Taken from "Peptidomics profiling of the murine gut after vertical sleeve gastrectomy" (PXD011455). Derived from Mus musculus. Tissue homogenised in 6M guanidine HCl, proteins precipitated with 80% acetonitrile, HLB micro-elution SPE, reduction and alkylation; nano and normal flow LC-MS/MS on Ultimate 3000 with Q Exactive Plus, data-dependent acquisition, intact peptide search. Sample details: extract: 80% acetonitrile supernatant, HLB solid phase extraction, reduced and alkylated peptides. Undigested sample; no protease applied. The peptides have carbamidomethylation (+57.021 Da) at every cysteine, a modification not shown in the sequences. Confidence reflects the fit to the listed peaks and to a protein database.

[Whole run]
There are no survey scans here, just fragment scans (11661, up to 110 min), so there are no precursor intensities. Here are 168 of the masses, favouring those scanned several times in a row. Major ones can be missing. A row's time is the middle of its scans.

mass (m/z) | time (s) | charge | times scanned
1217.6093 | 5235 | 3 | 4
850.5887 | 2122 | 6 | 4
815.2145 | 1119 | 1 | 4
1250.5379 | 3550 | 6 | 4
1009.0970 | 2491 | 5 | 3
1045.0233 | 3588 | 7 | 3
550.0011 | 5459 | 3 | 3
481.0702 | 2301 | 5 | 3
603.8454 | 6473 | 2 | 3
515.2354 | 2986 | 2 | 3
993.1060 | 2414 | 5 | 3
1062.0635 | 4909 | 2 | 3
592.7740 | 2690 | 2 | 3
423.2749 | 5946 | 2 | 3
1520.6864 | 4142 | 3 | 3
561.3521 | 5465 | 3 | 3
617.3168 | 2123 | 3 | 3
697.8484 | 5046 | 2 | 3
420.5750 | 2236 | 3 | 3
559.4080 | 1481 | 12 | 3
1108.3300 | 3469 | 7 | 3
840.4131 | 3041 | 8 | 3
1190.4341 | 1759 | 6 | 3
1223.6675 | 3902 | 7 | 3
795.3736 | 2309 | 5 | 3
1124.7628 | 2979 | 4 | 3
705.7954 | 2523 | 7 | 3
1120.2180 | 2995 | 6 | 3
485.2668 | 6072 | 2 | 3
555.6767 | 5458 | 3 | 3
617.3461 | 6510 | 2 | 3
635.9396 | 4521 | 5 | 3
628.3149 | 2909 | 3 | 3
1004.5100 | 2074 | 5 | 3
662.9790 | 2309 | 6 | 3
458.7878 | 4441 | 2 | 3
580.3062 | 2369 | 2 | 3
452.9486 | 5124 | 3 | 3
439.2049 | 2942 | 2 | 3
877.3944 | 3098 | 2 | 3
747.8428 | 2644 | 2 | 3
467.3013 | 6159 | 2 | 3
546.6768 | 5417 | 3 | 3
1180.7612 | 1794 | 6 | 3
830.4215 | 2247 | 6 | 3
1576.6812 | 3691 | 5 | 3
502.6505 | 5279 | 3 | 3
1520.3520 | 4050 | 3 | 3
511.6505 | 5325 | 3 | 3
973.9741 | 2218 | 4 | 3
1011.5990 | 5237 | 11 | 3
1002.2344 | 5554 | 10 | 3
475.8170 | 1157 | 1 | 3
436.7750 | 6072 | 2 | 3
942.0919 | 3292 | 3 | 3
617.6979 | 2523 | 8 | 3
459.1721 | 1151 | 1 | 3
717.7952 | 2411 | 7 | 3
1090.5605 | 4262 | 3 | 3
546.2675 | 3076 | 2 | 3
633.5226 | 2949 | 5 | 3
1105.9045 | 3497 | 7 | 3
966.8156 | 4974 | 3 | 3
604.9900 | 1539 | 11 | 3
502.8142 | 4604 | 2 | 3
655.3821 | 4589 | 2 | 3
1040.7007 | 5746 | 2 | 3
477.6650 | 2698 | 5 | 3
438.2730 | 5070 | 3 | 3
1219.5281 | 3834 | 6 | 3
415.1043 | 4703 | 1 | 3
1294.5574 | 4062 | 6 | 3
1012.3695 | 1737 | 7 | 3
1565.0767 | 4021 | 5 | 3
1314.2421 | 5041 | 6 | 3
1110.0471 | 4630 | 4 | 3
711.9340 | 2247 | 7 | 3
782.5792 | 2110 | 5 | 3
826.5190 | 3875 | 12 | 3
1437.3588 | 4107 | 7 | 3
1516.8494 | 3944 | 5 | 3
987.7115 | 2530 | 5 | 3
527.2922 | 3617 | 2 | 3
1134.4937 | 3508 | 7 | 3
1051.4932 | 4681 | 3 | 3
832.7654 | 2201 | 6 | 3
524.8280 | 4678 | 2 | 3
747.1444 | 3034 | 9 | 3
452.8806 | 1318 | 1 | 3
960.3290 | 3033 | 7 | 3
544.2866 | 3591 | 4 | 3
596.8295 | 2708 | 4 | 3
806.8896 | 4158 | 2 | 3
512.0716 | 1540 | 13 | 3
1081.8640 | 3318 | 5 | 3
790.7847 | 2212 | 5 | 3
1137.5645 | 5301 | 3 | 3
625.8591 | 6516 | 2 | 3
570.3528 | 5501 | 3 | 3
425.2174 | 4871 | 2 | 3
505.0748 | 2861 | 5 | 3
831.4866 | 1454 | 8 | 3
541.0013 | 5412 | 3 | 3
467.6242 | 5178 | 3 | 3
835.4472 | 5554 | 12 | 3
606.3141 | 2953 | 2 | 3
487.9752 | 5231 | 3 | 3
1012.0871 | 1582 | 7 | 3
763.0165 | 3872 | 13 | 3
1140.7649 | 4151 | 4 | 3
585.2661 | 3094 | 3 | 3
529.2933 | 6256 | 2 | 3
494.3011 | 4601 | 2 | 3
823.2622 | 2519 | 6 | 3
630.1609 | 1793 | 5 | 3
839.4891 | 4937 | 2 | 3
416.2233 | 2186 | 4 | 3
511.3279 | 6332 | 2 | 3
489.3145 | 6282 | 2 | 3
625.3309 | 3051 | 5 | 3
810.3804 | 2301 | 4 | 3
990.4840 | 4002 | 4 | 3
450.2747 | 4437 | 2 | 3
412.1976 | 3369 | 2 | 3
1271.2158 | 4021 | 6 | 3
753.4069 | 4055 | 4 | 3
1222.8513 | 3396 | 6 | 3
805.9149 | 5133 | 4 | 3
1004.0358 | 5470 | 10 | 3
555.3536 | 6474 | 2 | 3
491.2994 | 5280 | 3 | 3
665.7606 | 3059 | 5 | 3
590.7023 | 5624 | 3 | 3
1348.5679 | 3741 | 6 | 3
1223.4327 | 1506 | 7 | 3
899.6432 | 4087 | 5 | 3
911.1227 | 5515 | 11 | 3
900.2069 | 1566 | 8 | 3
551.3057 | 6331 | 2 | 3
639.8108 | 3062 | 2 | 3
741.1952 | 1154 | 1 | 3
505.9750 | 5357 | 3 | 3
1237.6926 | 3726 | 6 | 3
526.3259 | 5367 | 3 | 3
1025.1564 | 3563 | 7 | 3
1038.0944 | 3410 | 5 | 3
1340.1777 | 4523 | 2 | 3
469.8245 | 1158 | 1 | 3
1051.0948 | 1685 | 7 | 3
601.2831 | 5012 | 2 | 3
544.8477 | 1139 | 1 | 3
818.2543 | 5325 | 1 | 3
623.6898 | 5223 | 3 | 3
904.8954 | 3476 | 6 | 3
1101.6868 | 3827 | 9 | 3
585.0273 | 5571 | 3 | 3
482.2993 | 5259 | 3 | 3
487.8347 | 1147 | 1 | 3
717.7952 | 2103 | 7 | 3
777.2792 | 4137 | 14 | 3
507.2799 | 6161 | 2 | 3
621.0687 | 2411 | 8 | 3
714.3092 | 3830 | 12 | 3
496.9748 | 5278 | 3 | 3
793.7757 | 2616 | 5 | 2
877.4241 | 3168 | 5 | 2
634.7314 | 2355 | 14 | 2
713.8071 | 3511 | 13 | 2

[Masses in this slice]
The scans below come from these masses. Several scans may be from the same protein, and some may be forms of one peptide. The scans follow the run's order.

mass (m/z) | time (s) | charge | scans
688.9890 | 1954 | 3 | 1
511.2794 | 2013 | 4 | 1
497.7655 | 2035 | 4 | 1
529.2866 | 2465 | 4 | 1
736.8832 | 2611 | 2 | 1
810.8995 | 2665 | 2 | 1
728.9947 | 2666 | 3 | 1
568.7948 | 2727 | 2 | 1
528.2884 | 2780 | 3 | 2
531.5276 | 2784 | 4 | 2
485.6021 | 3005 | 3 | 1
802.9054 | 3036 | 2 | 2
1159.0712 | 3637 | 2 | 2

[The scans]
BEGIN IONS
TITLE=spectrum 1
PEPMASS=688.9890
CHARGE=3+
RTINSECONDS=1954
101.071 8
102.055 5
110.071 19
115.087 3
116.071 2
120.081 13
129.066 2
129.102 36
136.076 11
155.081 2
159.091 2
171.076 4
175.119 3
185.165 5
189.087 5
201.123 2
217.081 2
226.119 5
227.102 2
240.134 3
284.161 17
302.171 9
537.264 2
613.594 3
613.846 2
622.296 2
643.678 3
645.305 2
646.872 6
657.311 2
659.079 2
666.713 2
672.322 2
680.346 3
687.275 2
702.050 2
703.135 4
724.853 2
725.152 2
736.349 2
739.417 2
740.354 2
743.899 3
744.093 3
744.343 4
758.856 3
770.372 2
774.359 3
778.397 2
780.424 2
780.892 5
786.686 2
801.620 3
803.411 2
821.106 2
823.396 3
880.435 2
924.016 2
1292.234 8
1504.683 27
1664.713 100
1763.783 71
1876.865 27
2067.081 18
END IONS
Ion assignments:
175.12 → y(1)
537.26 → y(9)^2+
645.31 → y(11)^2+
1504.68 → y(13)
1664.71 → y(14)
1763.78 → y(15)
1876.87 → y(16)
189.09 → b(2)
302.17 → b(3)
171.08 → b(2)-18
284.16 → b(3)-18
744.34 → b(14)-18^2+
217.08 → internal-SE
101.07 → imm(Q)
102.06 → imm(E)
159.09 → imm(W)
Assignment: STIVCNTSEGGRWGQEQR
Certainty: 0.90

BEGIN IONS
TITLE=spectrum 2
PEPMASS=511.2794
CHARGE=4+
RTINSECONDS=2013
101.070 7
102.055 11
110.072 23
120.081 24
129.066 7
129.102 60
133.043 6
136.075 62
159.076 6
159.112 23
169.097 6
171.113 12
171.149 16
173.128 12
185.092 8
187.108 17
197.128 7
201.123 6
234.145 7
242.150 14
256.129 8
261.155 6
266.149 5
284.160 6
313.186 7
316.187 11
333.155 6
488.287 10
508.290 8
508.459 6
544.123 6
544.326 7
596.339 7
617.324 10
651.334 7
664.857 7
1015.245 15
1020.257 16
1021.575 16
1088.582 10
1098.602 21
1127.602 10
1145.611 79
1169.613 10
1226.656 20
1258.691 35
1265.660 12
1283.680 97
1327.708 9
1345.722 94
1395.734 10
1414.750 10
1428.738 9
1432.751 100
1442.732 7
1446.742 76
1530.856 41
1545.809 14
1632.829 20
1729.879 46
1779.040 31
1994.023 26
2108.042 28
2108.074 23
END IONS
Ion assignments:
234.15 → y(2)
1098.60 → y(11)
1226.66 → y(13)
1283.68 → y(14)
1446.74 → y(15)
1545.81 → y(16)
1632.83 → y(17)
171.11 → b(2)
242.15 → b(3)
313.19 → b(4)
596.34 → b(7)
129.10 → y(1)-18
316.19 → y(3)-17
1265.66 → y(14)-18
1428.74 → y(15)-18
256.13 → internal-APS
266.15 → internal-PSV-18
284.16 → internal-PSV
110.07 → imm(H)
136.08 → imm(Y)
Assignment: LGAAPSVYGGAGGHGTRISVSK
Certainty: 0.90
Looks chimeric with: VSSLGCNTLRKPTV (3+, m/z 511.28): b(2) 187.11, y(9) 1088.58, y(10) 1145.61, y(11) 1258.69, y(12) 1345.72, b(13) 1414.75, y(13) 1432.75

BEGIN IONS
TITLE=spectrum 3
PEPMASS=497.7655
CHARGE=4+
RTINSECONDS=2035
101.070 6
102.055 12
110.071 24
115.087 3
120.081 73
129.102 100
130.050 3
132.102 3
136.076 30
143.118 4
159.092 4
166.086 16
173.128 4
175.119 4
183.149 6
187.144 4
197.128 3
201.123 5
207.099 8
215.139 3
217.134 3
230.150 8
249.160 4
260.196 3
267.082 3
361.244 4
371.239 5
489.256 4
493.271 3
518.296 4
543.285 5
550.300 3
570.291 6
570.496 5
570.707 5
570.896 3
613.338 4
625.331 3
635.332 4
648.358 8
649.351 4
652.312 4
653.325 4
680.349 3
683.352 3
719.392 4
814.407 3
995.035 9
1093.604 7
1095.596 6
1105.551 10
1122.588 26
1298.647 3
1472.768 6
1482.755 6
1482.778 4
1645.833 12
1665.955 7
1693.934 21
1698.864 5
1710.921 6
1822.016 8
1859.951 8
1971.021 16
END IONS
Ion assignments:
132.10 → y(1)
260.20 → y(2)
361.24 → y(3)
648.36 → y(6)
719.39 → y(7)
652.31 → y(12)^2+
1859.95 → y(17)
493.27 → b(9)^2+
1122.59 → b(10)
635.33 → b(11)^2+
814.41 → b(15)^2+
102.06 → imm(E)
110.07 → imm(H)
120.08 → imm(F)
Assignment: KVDITKNGEHFATGETKL
Certainty: 0.99

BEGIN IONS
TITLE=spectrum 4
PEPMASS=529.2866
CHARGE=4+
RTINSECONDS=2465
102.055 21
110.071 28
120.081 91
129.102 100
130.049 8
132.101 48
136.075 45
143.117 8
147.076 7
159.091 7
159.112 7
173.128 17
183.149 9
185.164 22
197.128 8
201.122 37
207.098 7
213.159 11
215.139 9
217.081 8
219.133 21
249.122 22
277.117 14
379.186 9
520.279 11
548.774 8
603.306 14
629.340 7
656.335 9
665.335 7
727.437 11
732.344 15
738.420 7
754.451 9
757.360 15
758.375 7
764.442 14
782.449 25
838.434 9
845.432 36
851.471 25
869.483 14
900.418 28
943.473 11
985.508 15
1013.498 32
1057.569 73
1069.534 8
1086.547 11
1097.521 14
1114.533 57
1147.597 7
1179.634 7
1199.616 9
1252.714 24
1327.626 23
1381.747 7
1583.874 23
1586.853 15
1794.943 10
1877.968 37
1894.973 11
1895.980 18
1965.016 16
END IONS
Ion assignments:
132.10 → y(1)
219.13 → y(2)
277.12 → b(2)
900.42 → b(7)
1013.50 → b(8)
1114.53 → b(9)
1794.94 → b(16)
1895.98 → b(17)
201.12 → y(2)-18
1097.52 → b(9)-17
548.77 → b(9)-18^2+
1877.97 → b(17)-18
1965.02 → b(18)-18
249.12 → a(2)
985.51 → a(8)
1086.55 → a(9)
1057.57 → precursor^2+
102.06 → imm(E)
110.07 → imm(H)
120.08 → imm(F)
Assignment: FEKTHEQLTPLVRSAGTSL
Certainty: 0.90

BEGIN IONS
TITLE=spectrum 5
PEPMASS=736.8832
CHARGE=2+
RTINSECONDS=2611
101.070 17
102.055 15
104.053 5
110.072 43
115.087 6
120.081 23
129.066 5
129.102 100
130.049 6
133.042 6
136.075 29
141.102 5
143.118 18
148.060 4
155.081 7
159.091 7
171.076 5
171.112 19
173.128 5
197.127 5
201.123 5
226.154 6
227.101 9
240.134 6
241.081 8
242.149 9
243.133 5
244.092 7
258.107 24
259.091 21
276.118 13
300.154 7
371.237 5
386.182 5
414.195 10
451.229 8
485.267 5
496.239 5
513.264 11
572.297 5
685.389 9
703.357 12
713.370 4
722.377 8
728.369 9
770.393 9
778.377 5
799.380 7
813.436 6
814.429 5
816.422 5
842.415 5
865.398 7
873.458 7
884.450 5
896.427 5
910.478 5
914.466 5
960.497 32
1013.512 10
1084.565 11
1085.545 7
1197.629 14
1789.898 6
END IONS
Ion assignments:
148.06 → y(1)
276.12 → y(2)
703.36 → y(6)
873.46 → y(8)
960.50 → y(9)
171.11 → b(2)
300.15 → b(3)
414.20 → b(4)
513.26 → b(5)
770.39 → b(8)
1013.51 → b(10)
1084.57 → b(11)
1197.63 → b(12)
130.05 → y(1)-18
258.11 → y(2)-18
259.09 → y(2)-17
496.24 → b(5)-17
143.12 → a(2)
485.27 → a(5)
728.37 → precursor-17^2+
101.07 → imm(Q)
102.06 → imm(E)
Assignment: AVENVSGIKDAIQE
Certainty: 0.99

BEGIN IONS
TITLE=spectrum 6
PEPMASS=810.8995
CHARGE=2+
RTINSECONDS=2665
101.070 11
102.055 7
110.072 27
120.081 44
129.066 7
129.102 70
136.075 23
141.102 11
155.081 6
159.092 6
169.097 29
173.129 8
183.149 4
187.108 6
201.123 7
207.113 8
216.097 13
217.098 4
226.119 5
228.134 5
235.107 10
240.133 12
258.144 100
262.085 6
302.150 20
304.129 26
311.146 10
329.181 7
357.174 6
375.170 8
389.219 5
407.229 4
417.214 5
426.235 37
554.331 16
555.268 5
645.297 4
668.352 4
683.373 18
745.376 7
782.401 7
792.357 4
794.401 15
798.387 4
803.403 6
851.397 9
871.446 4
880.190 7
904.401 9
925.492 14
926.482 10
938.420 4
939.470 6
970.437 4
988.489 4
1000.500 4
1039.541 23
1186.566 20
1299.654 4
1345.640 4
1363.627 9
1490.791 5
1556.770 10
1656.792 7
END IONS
Ion assignments:
258.14 → y(3)
329.18 → y(4)
426.24 → y(5)
554.33 → y(6)
683.37 → y(7)
925.49 → y(9)
1039.54 → y(10)
1186.57 → y(11)
1299.65 → y(12)
235.11 → b(2)
938.42 → b(8)
240.13 → y(3)-18
794.40 → y(8)-18
217.10 → b(2)-18
304.13 → b(3)-18
417.21 → b(4)-18
792.36 → b(7)-17
1345.64 → b(12)-18
207.11 → a(2)
141.10 → internal-PA-28
169.10 → internal-PA
173.13 → internal-SL-28
201.12 → internal-SL
228.13 → internal-NL
262.09 → internal-M(ox)N
357.17 → internal-NLE
375.17 → internal-LM(ox)N
102.06 → imm(E)
120.08 → imm(F)
Assignment: FSSLM(ox)NLEEKPAPAA
Certainty: 0.99

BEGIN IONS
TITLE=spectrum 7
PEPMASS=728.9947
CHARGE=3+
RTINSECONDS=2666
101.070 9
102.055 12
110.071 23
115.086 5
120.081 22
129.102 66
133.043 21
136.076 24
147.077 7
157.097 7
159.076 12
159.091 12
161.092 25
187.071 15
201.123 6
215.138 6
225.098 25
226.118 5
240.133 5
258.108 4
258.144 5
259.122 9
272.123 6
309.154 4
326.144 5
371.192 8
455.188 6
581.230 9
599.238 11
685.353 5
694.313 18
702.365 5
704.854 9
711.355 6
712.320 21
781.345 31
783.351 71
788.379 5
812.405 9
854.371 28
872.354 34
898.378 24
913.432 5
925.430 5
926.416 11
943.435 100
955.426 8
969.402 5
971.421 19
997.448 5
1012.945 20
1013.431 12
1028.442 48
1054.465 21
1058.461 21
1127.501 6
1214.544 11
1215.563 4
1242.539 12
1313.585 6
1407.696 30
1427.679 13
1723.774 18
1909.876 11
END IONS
Ion assignments:
161.09 → y(2)
943.44 → y(8)
1058.46 → y(9)
1214.54 → y(11)
225.10 → b(2)
326.14 → b(3)
455.19 → b(4)
599.24 → b(6)
712.32 → b(7)
872.35 → b(8)
971.42 → b(9)
1028.44 → b(10)
1127.50 → b(11)
1242.54 → b(12)
1723.77 → b(16)
1909.88 → b(17)
955.43 → b(17)^2+
1012.95 → b(18)^2+
258.11 → y(3)-18
925.43 → y(8)-18
926.42 → y(8)-17
581.23 → b(6)-18
694.31 → b(7)-18
129.10 → internal-VG-28
157.10 → internal-VG
159.08 → internal-EG-28
187.07 → internal-EG
201.12 → internal-SL
240.13 → internal-GSL-18
258.14 → internal-GSL
272.12 → internal-GVD
371.19 → internal-VGVD
783.35 → internal-PNRNWD
102.06 → imm(E)
110.07 → imm(H)
133.04 → imm(C(cam))
159.09 → imm(W)
Assignment: SHTEGSLCVGVDPNRNWDAA
Certainty: 0.99

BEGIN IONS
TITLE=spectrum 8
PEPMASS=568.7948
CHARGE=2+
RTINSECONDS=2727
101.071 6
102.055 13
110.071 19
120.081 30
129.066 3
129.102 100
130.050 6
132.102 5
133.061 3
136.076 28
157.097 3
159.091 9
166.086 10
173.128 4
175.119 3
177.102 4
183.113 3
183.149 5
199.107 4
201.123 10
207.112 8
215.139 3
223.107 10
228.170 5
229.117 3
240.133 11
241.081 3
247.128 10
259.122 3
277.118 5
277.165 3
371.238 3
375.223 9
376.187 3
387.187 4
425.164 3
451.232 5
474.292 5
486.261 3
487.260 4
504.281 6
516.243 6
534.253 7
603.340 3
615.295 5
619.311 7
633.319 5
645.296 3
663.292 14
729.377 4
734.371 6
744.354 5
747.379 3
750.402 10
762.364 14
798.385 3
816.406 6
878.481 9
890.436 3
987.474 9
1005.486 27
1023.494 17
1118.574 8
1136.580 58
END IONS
Ion assignments:
132.10 → y(1)
247.13 → y(2)
375.22 → y(3)
474.29 → y(4)
603.34 → y(5)
750.40 → y(6)
130.05 → b(1)
387.19 → b(3)
534.25 → b(4)
663.29 → b(5)
762.36 → b(6)
1005.49 → b(8)
229.12 → y(2)-18
241.08 → b(2)-18
516.24 → b(4)-18
259.12 → b(4)-17^2+
744.35 → b(6)-18
987.47 → b(8)-18
102.06 → a(1)
734.37 → a(6)
1136.58 → precursor
376.19 → internal-FEV
504.28 → internal-KFEV
120.08 → imm(F)
Assignment: (ac)-SEKFEVKDL
Certainty: 0.99

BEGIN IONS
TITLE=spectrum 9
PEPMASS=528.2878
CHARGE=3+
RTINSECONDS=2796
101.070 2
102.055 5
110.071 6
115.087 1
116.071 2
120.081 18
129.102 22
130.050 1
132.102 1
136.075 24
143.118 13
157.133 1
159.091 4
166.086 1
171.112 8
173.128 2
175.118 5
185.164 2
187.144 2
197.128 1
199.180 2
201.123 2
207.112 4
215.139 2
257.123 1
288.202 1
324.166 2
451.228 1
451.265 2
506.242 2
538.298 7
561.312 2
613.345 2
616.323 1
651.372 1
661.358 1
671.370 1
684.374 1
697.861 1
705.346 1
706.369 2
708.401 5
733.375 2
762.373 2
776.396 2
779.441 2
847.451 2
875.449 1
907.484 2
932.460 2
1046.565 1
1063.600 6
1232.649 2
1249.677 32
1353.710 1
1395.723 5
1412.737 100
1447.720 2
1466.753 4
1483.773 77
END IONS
Ion assignments:
175.12 → y(1)
288.20 → y(2)
451.27 → y(3)
538.30 → y(4)
708.40 → y(6)
779.44 → y(7)
1063.60 → y(9)
1249.68 → y(10)
1412.74 → y(11)
1483.77 → y(12)
171.11 → b(2)
875.45 → b(7)
1046.57 → y(9)-17
1232.65 → y(10)-17
1395.72 → y(11)-17
697.86 → y(11)-18^2+
1466.75 → y(12)-17
143.12 → a(2)
847.45 → a(7)
173.13 → internal-LS-28
201.12 → internal-LS
257.12 → internal-QAG
101.07 → imm(Q)
136.08 → imm(Y)
159.09 → imm(W)
Assignment: VAYWRQAGLSYIR
Certainty: 0.99

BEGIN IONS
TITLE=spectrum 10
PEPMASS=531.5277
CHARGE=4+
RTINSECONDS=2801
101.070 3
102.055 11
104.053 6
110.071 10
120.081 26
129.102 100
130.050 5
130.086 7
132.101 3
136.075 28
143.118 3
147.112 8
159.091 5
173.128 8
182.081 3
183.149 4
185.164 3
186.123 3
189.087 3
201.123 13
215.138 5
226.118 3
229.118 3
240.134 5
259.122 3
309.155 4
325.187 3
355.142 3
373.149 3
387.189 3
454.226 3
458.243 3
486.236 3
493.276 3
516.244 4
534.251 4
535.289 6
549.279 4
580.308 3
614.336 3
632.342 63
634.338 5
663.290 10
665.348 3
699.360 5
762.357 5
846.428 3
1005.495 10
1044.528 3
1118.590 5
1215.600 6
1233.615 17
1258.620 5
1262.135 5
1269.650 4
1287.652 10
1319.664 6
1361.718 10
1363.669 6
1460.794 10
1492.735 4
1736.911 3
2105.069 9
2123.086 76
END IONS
Against scan 8, this peptide measures about 986.51 Da heavier. The peaks in common include that scan's b(1), b(3), b(4), b(5), b(6) and b(8). Moved by the same mass: that scan's y(2) to 1233.62 (y(11) here), y(3) to 1361.72 (y(12) here), y(4) to 1460.79 (y(13) here), y(6) to 1736.91 (y(15) here).
Ion assignments:
147.11 → y(1)
535.29 → y(5)
632.34 → y(6)
1233.62 → y(11)
1361.72 → y(12)
1460.79 → y(13)
1736.91 → y(15)
665.35 → y(17)^3+
130.05 → b(1)
387.19 → b(3)
534.25 → b(4)
663.29 → b(5)
762.36 → b(6)
1005.50 → b(8)
1118.59 → b(9)
1363.67 → b(11)
549.28 → b(14)^3+
129.10 → y(1)-18
130.09 → y(1)-17
614.34 → y(6)-18
516.24 → b(4)-18
259.12 → b(4)-17^2+
1215.60 → b(10)-17
102.06 → a(1)
2123.09 → precursor
486.24 → internal-PGMSL
104.05 → imm(M)
120.08 → imm(F)
Assignment: (ac)-SEKFEVKDLNMKPGMSLK
Certainty: 0.99

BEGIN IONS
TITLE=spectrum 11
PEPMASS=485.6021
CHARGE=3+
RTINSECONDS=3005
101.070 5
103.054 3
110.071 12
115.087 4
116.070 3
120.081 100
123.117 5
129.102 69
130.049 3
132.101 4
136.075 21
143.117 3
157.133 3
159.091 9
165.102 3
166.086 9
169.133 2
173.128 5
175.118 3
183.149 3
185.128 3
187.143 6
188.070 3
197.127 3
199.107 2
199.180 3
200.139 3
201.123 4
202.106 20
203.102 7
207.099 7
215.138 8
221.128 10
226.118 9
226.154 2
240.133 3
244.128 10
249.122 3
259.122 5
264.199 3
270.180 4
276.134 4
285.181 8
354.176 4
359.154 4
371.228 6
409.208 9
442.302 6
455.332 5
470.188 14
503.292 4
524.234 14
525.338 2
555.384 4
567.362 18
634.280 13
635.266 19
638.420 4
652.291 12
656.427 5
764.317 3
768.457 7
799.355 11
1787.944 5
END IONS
Ion assignments:
166.09 → y(1)
409.21 → y(3)
524.23 → y(4)
652.29 → y(5)
799.36 → y(6)
442.30 → b(4)
555.38 → b(5)
656.43 → b(6)
634.28 → y(5)-18
635.27 → y(5)-17
638.42 → b(6)-18
359.15 → internal-DKD
101.07 → imm(Q)
120.08 → imm(F)
Assignment: VKITITFQDKDF
Certainty: 0.98

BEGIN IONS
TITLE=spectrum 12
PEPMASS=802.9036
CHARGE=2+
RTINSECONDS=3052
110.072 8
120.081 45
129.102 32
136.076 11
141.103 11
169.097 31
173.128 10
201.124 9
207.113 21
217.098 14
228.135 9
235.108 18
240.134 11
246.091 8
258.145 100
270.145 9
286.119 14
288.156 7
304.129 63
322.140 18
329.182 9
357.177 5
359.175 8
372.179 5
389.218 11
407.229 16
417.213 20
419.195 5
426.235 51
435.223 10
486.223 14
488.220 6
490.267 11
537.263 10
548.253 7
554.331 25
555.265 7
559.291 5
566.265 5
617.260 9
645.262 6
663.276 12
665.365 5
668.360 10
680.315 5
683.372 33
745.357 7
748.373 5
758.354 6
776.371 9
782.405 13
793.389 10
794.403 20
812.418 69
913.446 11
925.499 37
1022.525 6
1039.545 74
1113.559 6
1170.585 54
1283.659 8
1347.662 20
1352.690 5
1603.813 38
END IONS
Against scan 6, the neutral mass is about 15.99 Da lighter. Shared peaks include that scan's b(2), y(3), y(4), y(5), y(6), y(7), y(9) and y(10). Shifted by that mass: that scan's y(11) to 1170.59, y(12) to 1283.66.
Ion assignments:
258.15 → y(3)
329.18 → y(4)
426.24 → y(5)
554.33 → y(6)
683.37 → y(7)
812.42 → y(8)
925.50 → y(9)
1039.55 → y(10)
1170.59 → y(11)
1283.66 → y(12)
235.11 → b(2)
322.14 → b(3)
435.22 → b(4)
566.27 → b(5)
793.39 → b(7)
1347.66 → b(12)
240.13 → y(3)-18
665.37 → y(7)-18
1352.69 → y(13)-18
217.10 → b(2)-18
304.13 → b(3)-18
417.21 → b(4)-18
548.25 → b(5)-18
663.28 → b(6)-17
776.37 → b(7)-17
207.11 → a(2)
407.23 → a(4)
141.10 → internal-PA-28
169.10 → internal-PA
173.13 → internal-SL-28
201.12 → internal-SL
228.14 → internal-NL
246.09 → internal-MN
270.15 → internal-SSL-18
288.16 → internal-SSL
357.18 → internal-NLE
359.18 → internal-LMN
372.18 → internal-LEE
419.20 → internal-SSLM
486.22 → internal-NLEE
488.22 → internal-MNLE
120.08 → imm(F)
Assignment: FSSLMNLEEKPAPAA
Certainty: 0.99

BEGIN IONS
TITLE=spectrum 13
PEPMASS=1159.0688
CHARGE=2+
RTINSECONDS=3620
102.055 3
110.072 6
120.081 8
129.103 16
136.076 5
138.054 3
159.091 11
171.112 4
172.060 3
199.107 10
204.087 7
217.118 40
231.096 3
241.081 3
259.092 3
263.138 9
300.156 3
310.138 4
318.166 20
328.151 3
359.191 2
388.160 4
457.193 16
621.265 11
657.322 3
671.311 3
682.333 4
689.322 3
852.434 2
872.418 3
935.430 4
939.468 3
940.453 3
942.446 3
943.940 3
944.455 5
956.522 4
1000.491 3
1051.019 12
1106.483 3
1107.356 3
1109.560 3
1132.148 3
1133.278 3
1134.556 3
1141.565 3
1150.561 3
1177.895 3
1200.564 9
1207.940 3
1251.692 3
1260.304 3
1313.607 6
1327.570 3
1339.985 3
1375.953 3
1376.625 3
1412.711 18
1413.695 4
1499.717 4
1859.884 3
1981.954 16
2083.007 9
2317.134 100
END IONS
Ion assignments:
217.12 → y(2)
318.17 → y(3)
199.11 → b(2)
328.15 → b(3)
457.19 → b(4)
682.33 → b(6)
852.43 → b(8)
939.47 → b(9)
1200.56 → b(11)
657.32 → b(12)^2+
1412.71 → b(13)
1499.72 → b(14)
943.94 → b(18)^2+
1000.49 → b(19)^2+
1051.02 → b(20)^2+
102.06 → y(1)-18
310.14 → b(3)-18
935.43 → b(18)-17^2+
1981.95 → b(19)-18
2083.01 → b(20)-18
171.11 → a(2)
300.16 → a(3)
1150.56 → precursor-17^2+
2317.13 → precursor
231.10 → internal-TE
241.08 → internal-EE-18
259.09 → internal-EE
359.19 → internal-LGST
388.16 → internal-SGWG
159.09 → imm(W)
Assignment: PTEEPKLGSTCLVSGWGSITPT
Certainty: 0.99

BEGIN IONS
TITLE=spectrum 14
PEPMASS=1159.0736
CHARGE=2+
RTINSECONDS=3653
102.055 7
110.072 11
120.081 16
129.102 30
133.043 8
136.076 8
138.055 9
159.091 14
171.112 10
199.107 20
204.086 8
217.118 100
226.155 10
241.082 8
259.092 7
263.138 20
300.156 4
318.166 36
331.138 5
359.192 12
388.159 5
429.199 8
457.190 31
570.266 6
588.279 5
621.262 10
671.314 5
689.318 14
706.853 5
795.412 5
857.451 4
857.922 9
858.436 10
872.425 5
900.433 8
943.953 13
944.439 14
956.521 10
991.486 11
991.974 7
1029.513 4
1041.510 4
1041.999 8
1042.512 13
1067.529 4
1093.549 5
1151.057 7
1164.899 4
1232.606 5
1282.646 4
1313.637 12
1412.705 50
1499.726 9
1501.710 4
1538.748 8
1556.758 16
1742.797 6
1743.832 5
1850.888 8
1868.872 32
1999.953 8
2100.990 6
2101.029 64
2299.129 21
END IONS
Same precursor as scan 13. Shared peaks include that scan's b(2), b(4), b(13), b(14), b(18)^2+, y(2) and y(3).
Ion assignments:
217.12 → y(2)
318.17 → y(3)
199.11 → b(2)
457.19 → b(4)
795.41 → b(7)
1313.64 → b(12)
1412.71 → b(13)
706.85 → b(13)^2+
1499.73 → b(14)
1556.76 → b(15)
900.43 → b(17)^2+
943.95 → b(18)^2+
1999.95 → b(19)
2101.03 → b(20)
102.06 → y(1)-18
1538.75 → b(15)-18
1868.87 → b(18)-18
991.49 → b(19)-18^2+
991.97 → b(19)-17^2+
1042.00 → b(20)-18^2+
1042.51 → b(20)-17^2+
171.11 → a(2)
300.16 → a(3)
429.20 → a(4)
226.16 → internal-PK
241.08 → internal-EE-18
259.09 → internal-EE
331.14 → internal-SGW
359.19 → internal-LGST
388.16 → internal-SGWG
133.04 → imm(C(cam))
159.09 → imm(W)
Assignment: PTEEPKLGSTCLVSGWGSITPT
Certainty: 0.99

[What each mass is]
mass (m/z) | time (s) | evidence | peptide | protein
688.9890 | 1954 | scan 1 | STIVCNTSEGGRWGQEQR | Lgals2
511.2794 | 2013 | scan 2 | LGAAPSVYGGAGGHGTRISVSK | Krt20 (or a close relative)
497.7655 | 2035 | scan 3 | KVDITKNGEHFATGETKL | Bpifb9b
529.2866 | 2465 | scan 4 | FEKTHEQLTPLVRSAGTSL | Apoa2
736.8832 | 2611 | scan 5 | AVENVSGIKDAIQE | Bpifb9b
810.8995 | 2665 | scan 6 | FSSLM(ox)NLEEKPAPAA | Apoa2
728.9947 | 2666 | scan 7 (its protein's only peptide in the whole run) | SHTEGSLCVGVDPNRNWDAA | Cpa1 (rests on one peptide)
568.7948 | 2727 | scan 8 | (ac)-SEKFEVKDL | Lgals2
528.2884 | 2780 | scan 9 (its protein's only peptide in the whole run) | VAYWRQAGLSYIR | Atp5f1e (rests on one peptide)
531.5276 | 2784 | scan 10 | (ac)-SEKFEVKDLNMKPGMSLK | Lgals2
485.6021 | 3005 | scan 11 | VKITITFQDKDF | Lgals2
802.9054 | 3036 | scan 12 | FSSLMNLEEKPAPAA | Apoa2
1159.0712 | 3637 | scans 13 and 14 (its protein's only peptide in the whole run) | PTEEPKLGSTCLVSGWGSITPT | Klk1b11 (rests on one peptide)

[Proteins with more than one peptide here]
- Scans 1, 8, 10 and 11: 4 peptides of Galectin-2 (Lgals2, Q9CQW5). These scans cover residues 2-19, 53-70 and 82-93 of its 130 residues.
- Scans 3 and 5: 2 peptides of BPI fold containing family B, member 9B (Bpifb9b, A2AJD1). These scans cover residues 216-229 and 489-506 of its 591 residues.
- Scans 4, 6 and 12: 2 peptides of Apolipoprotein A-II (Apoa2, P09813). These scans cover residues 65-83 and 87-101 of its 102 residues.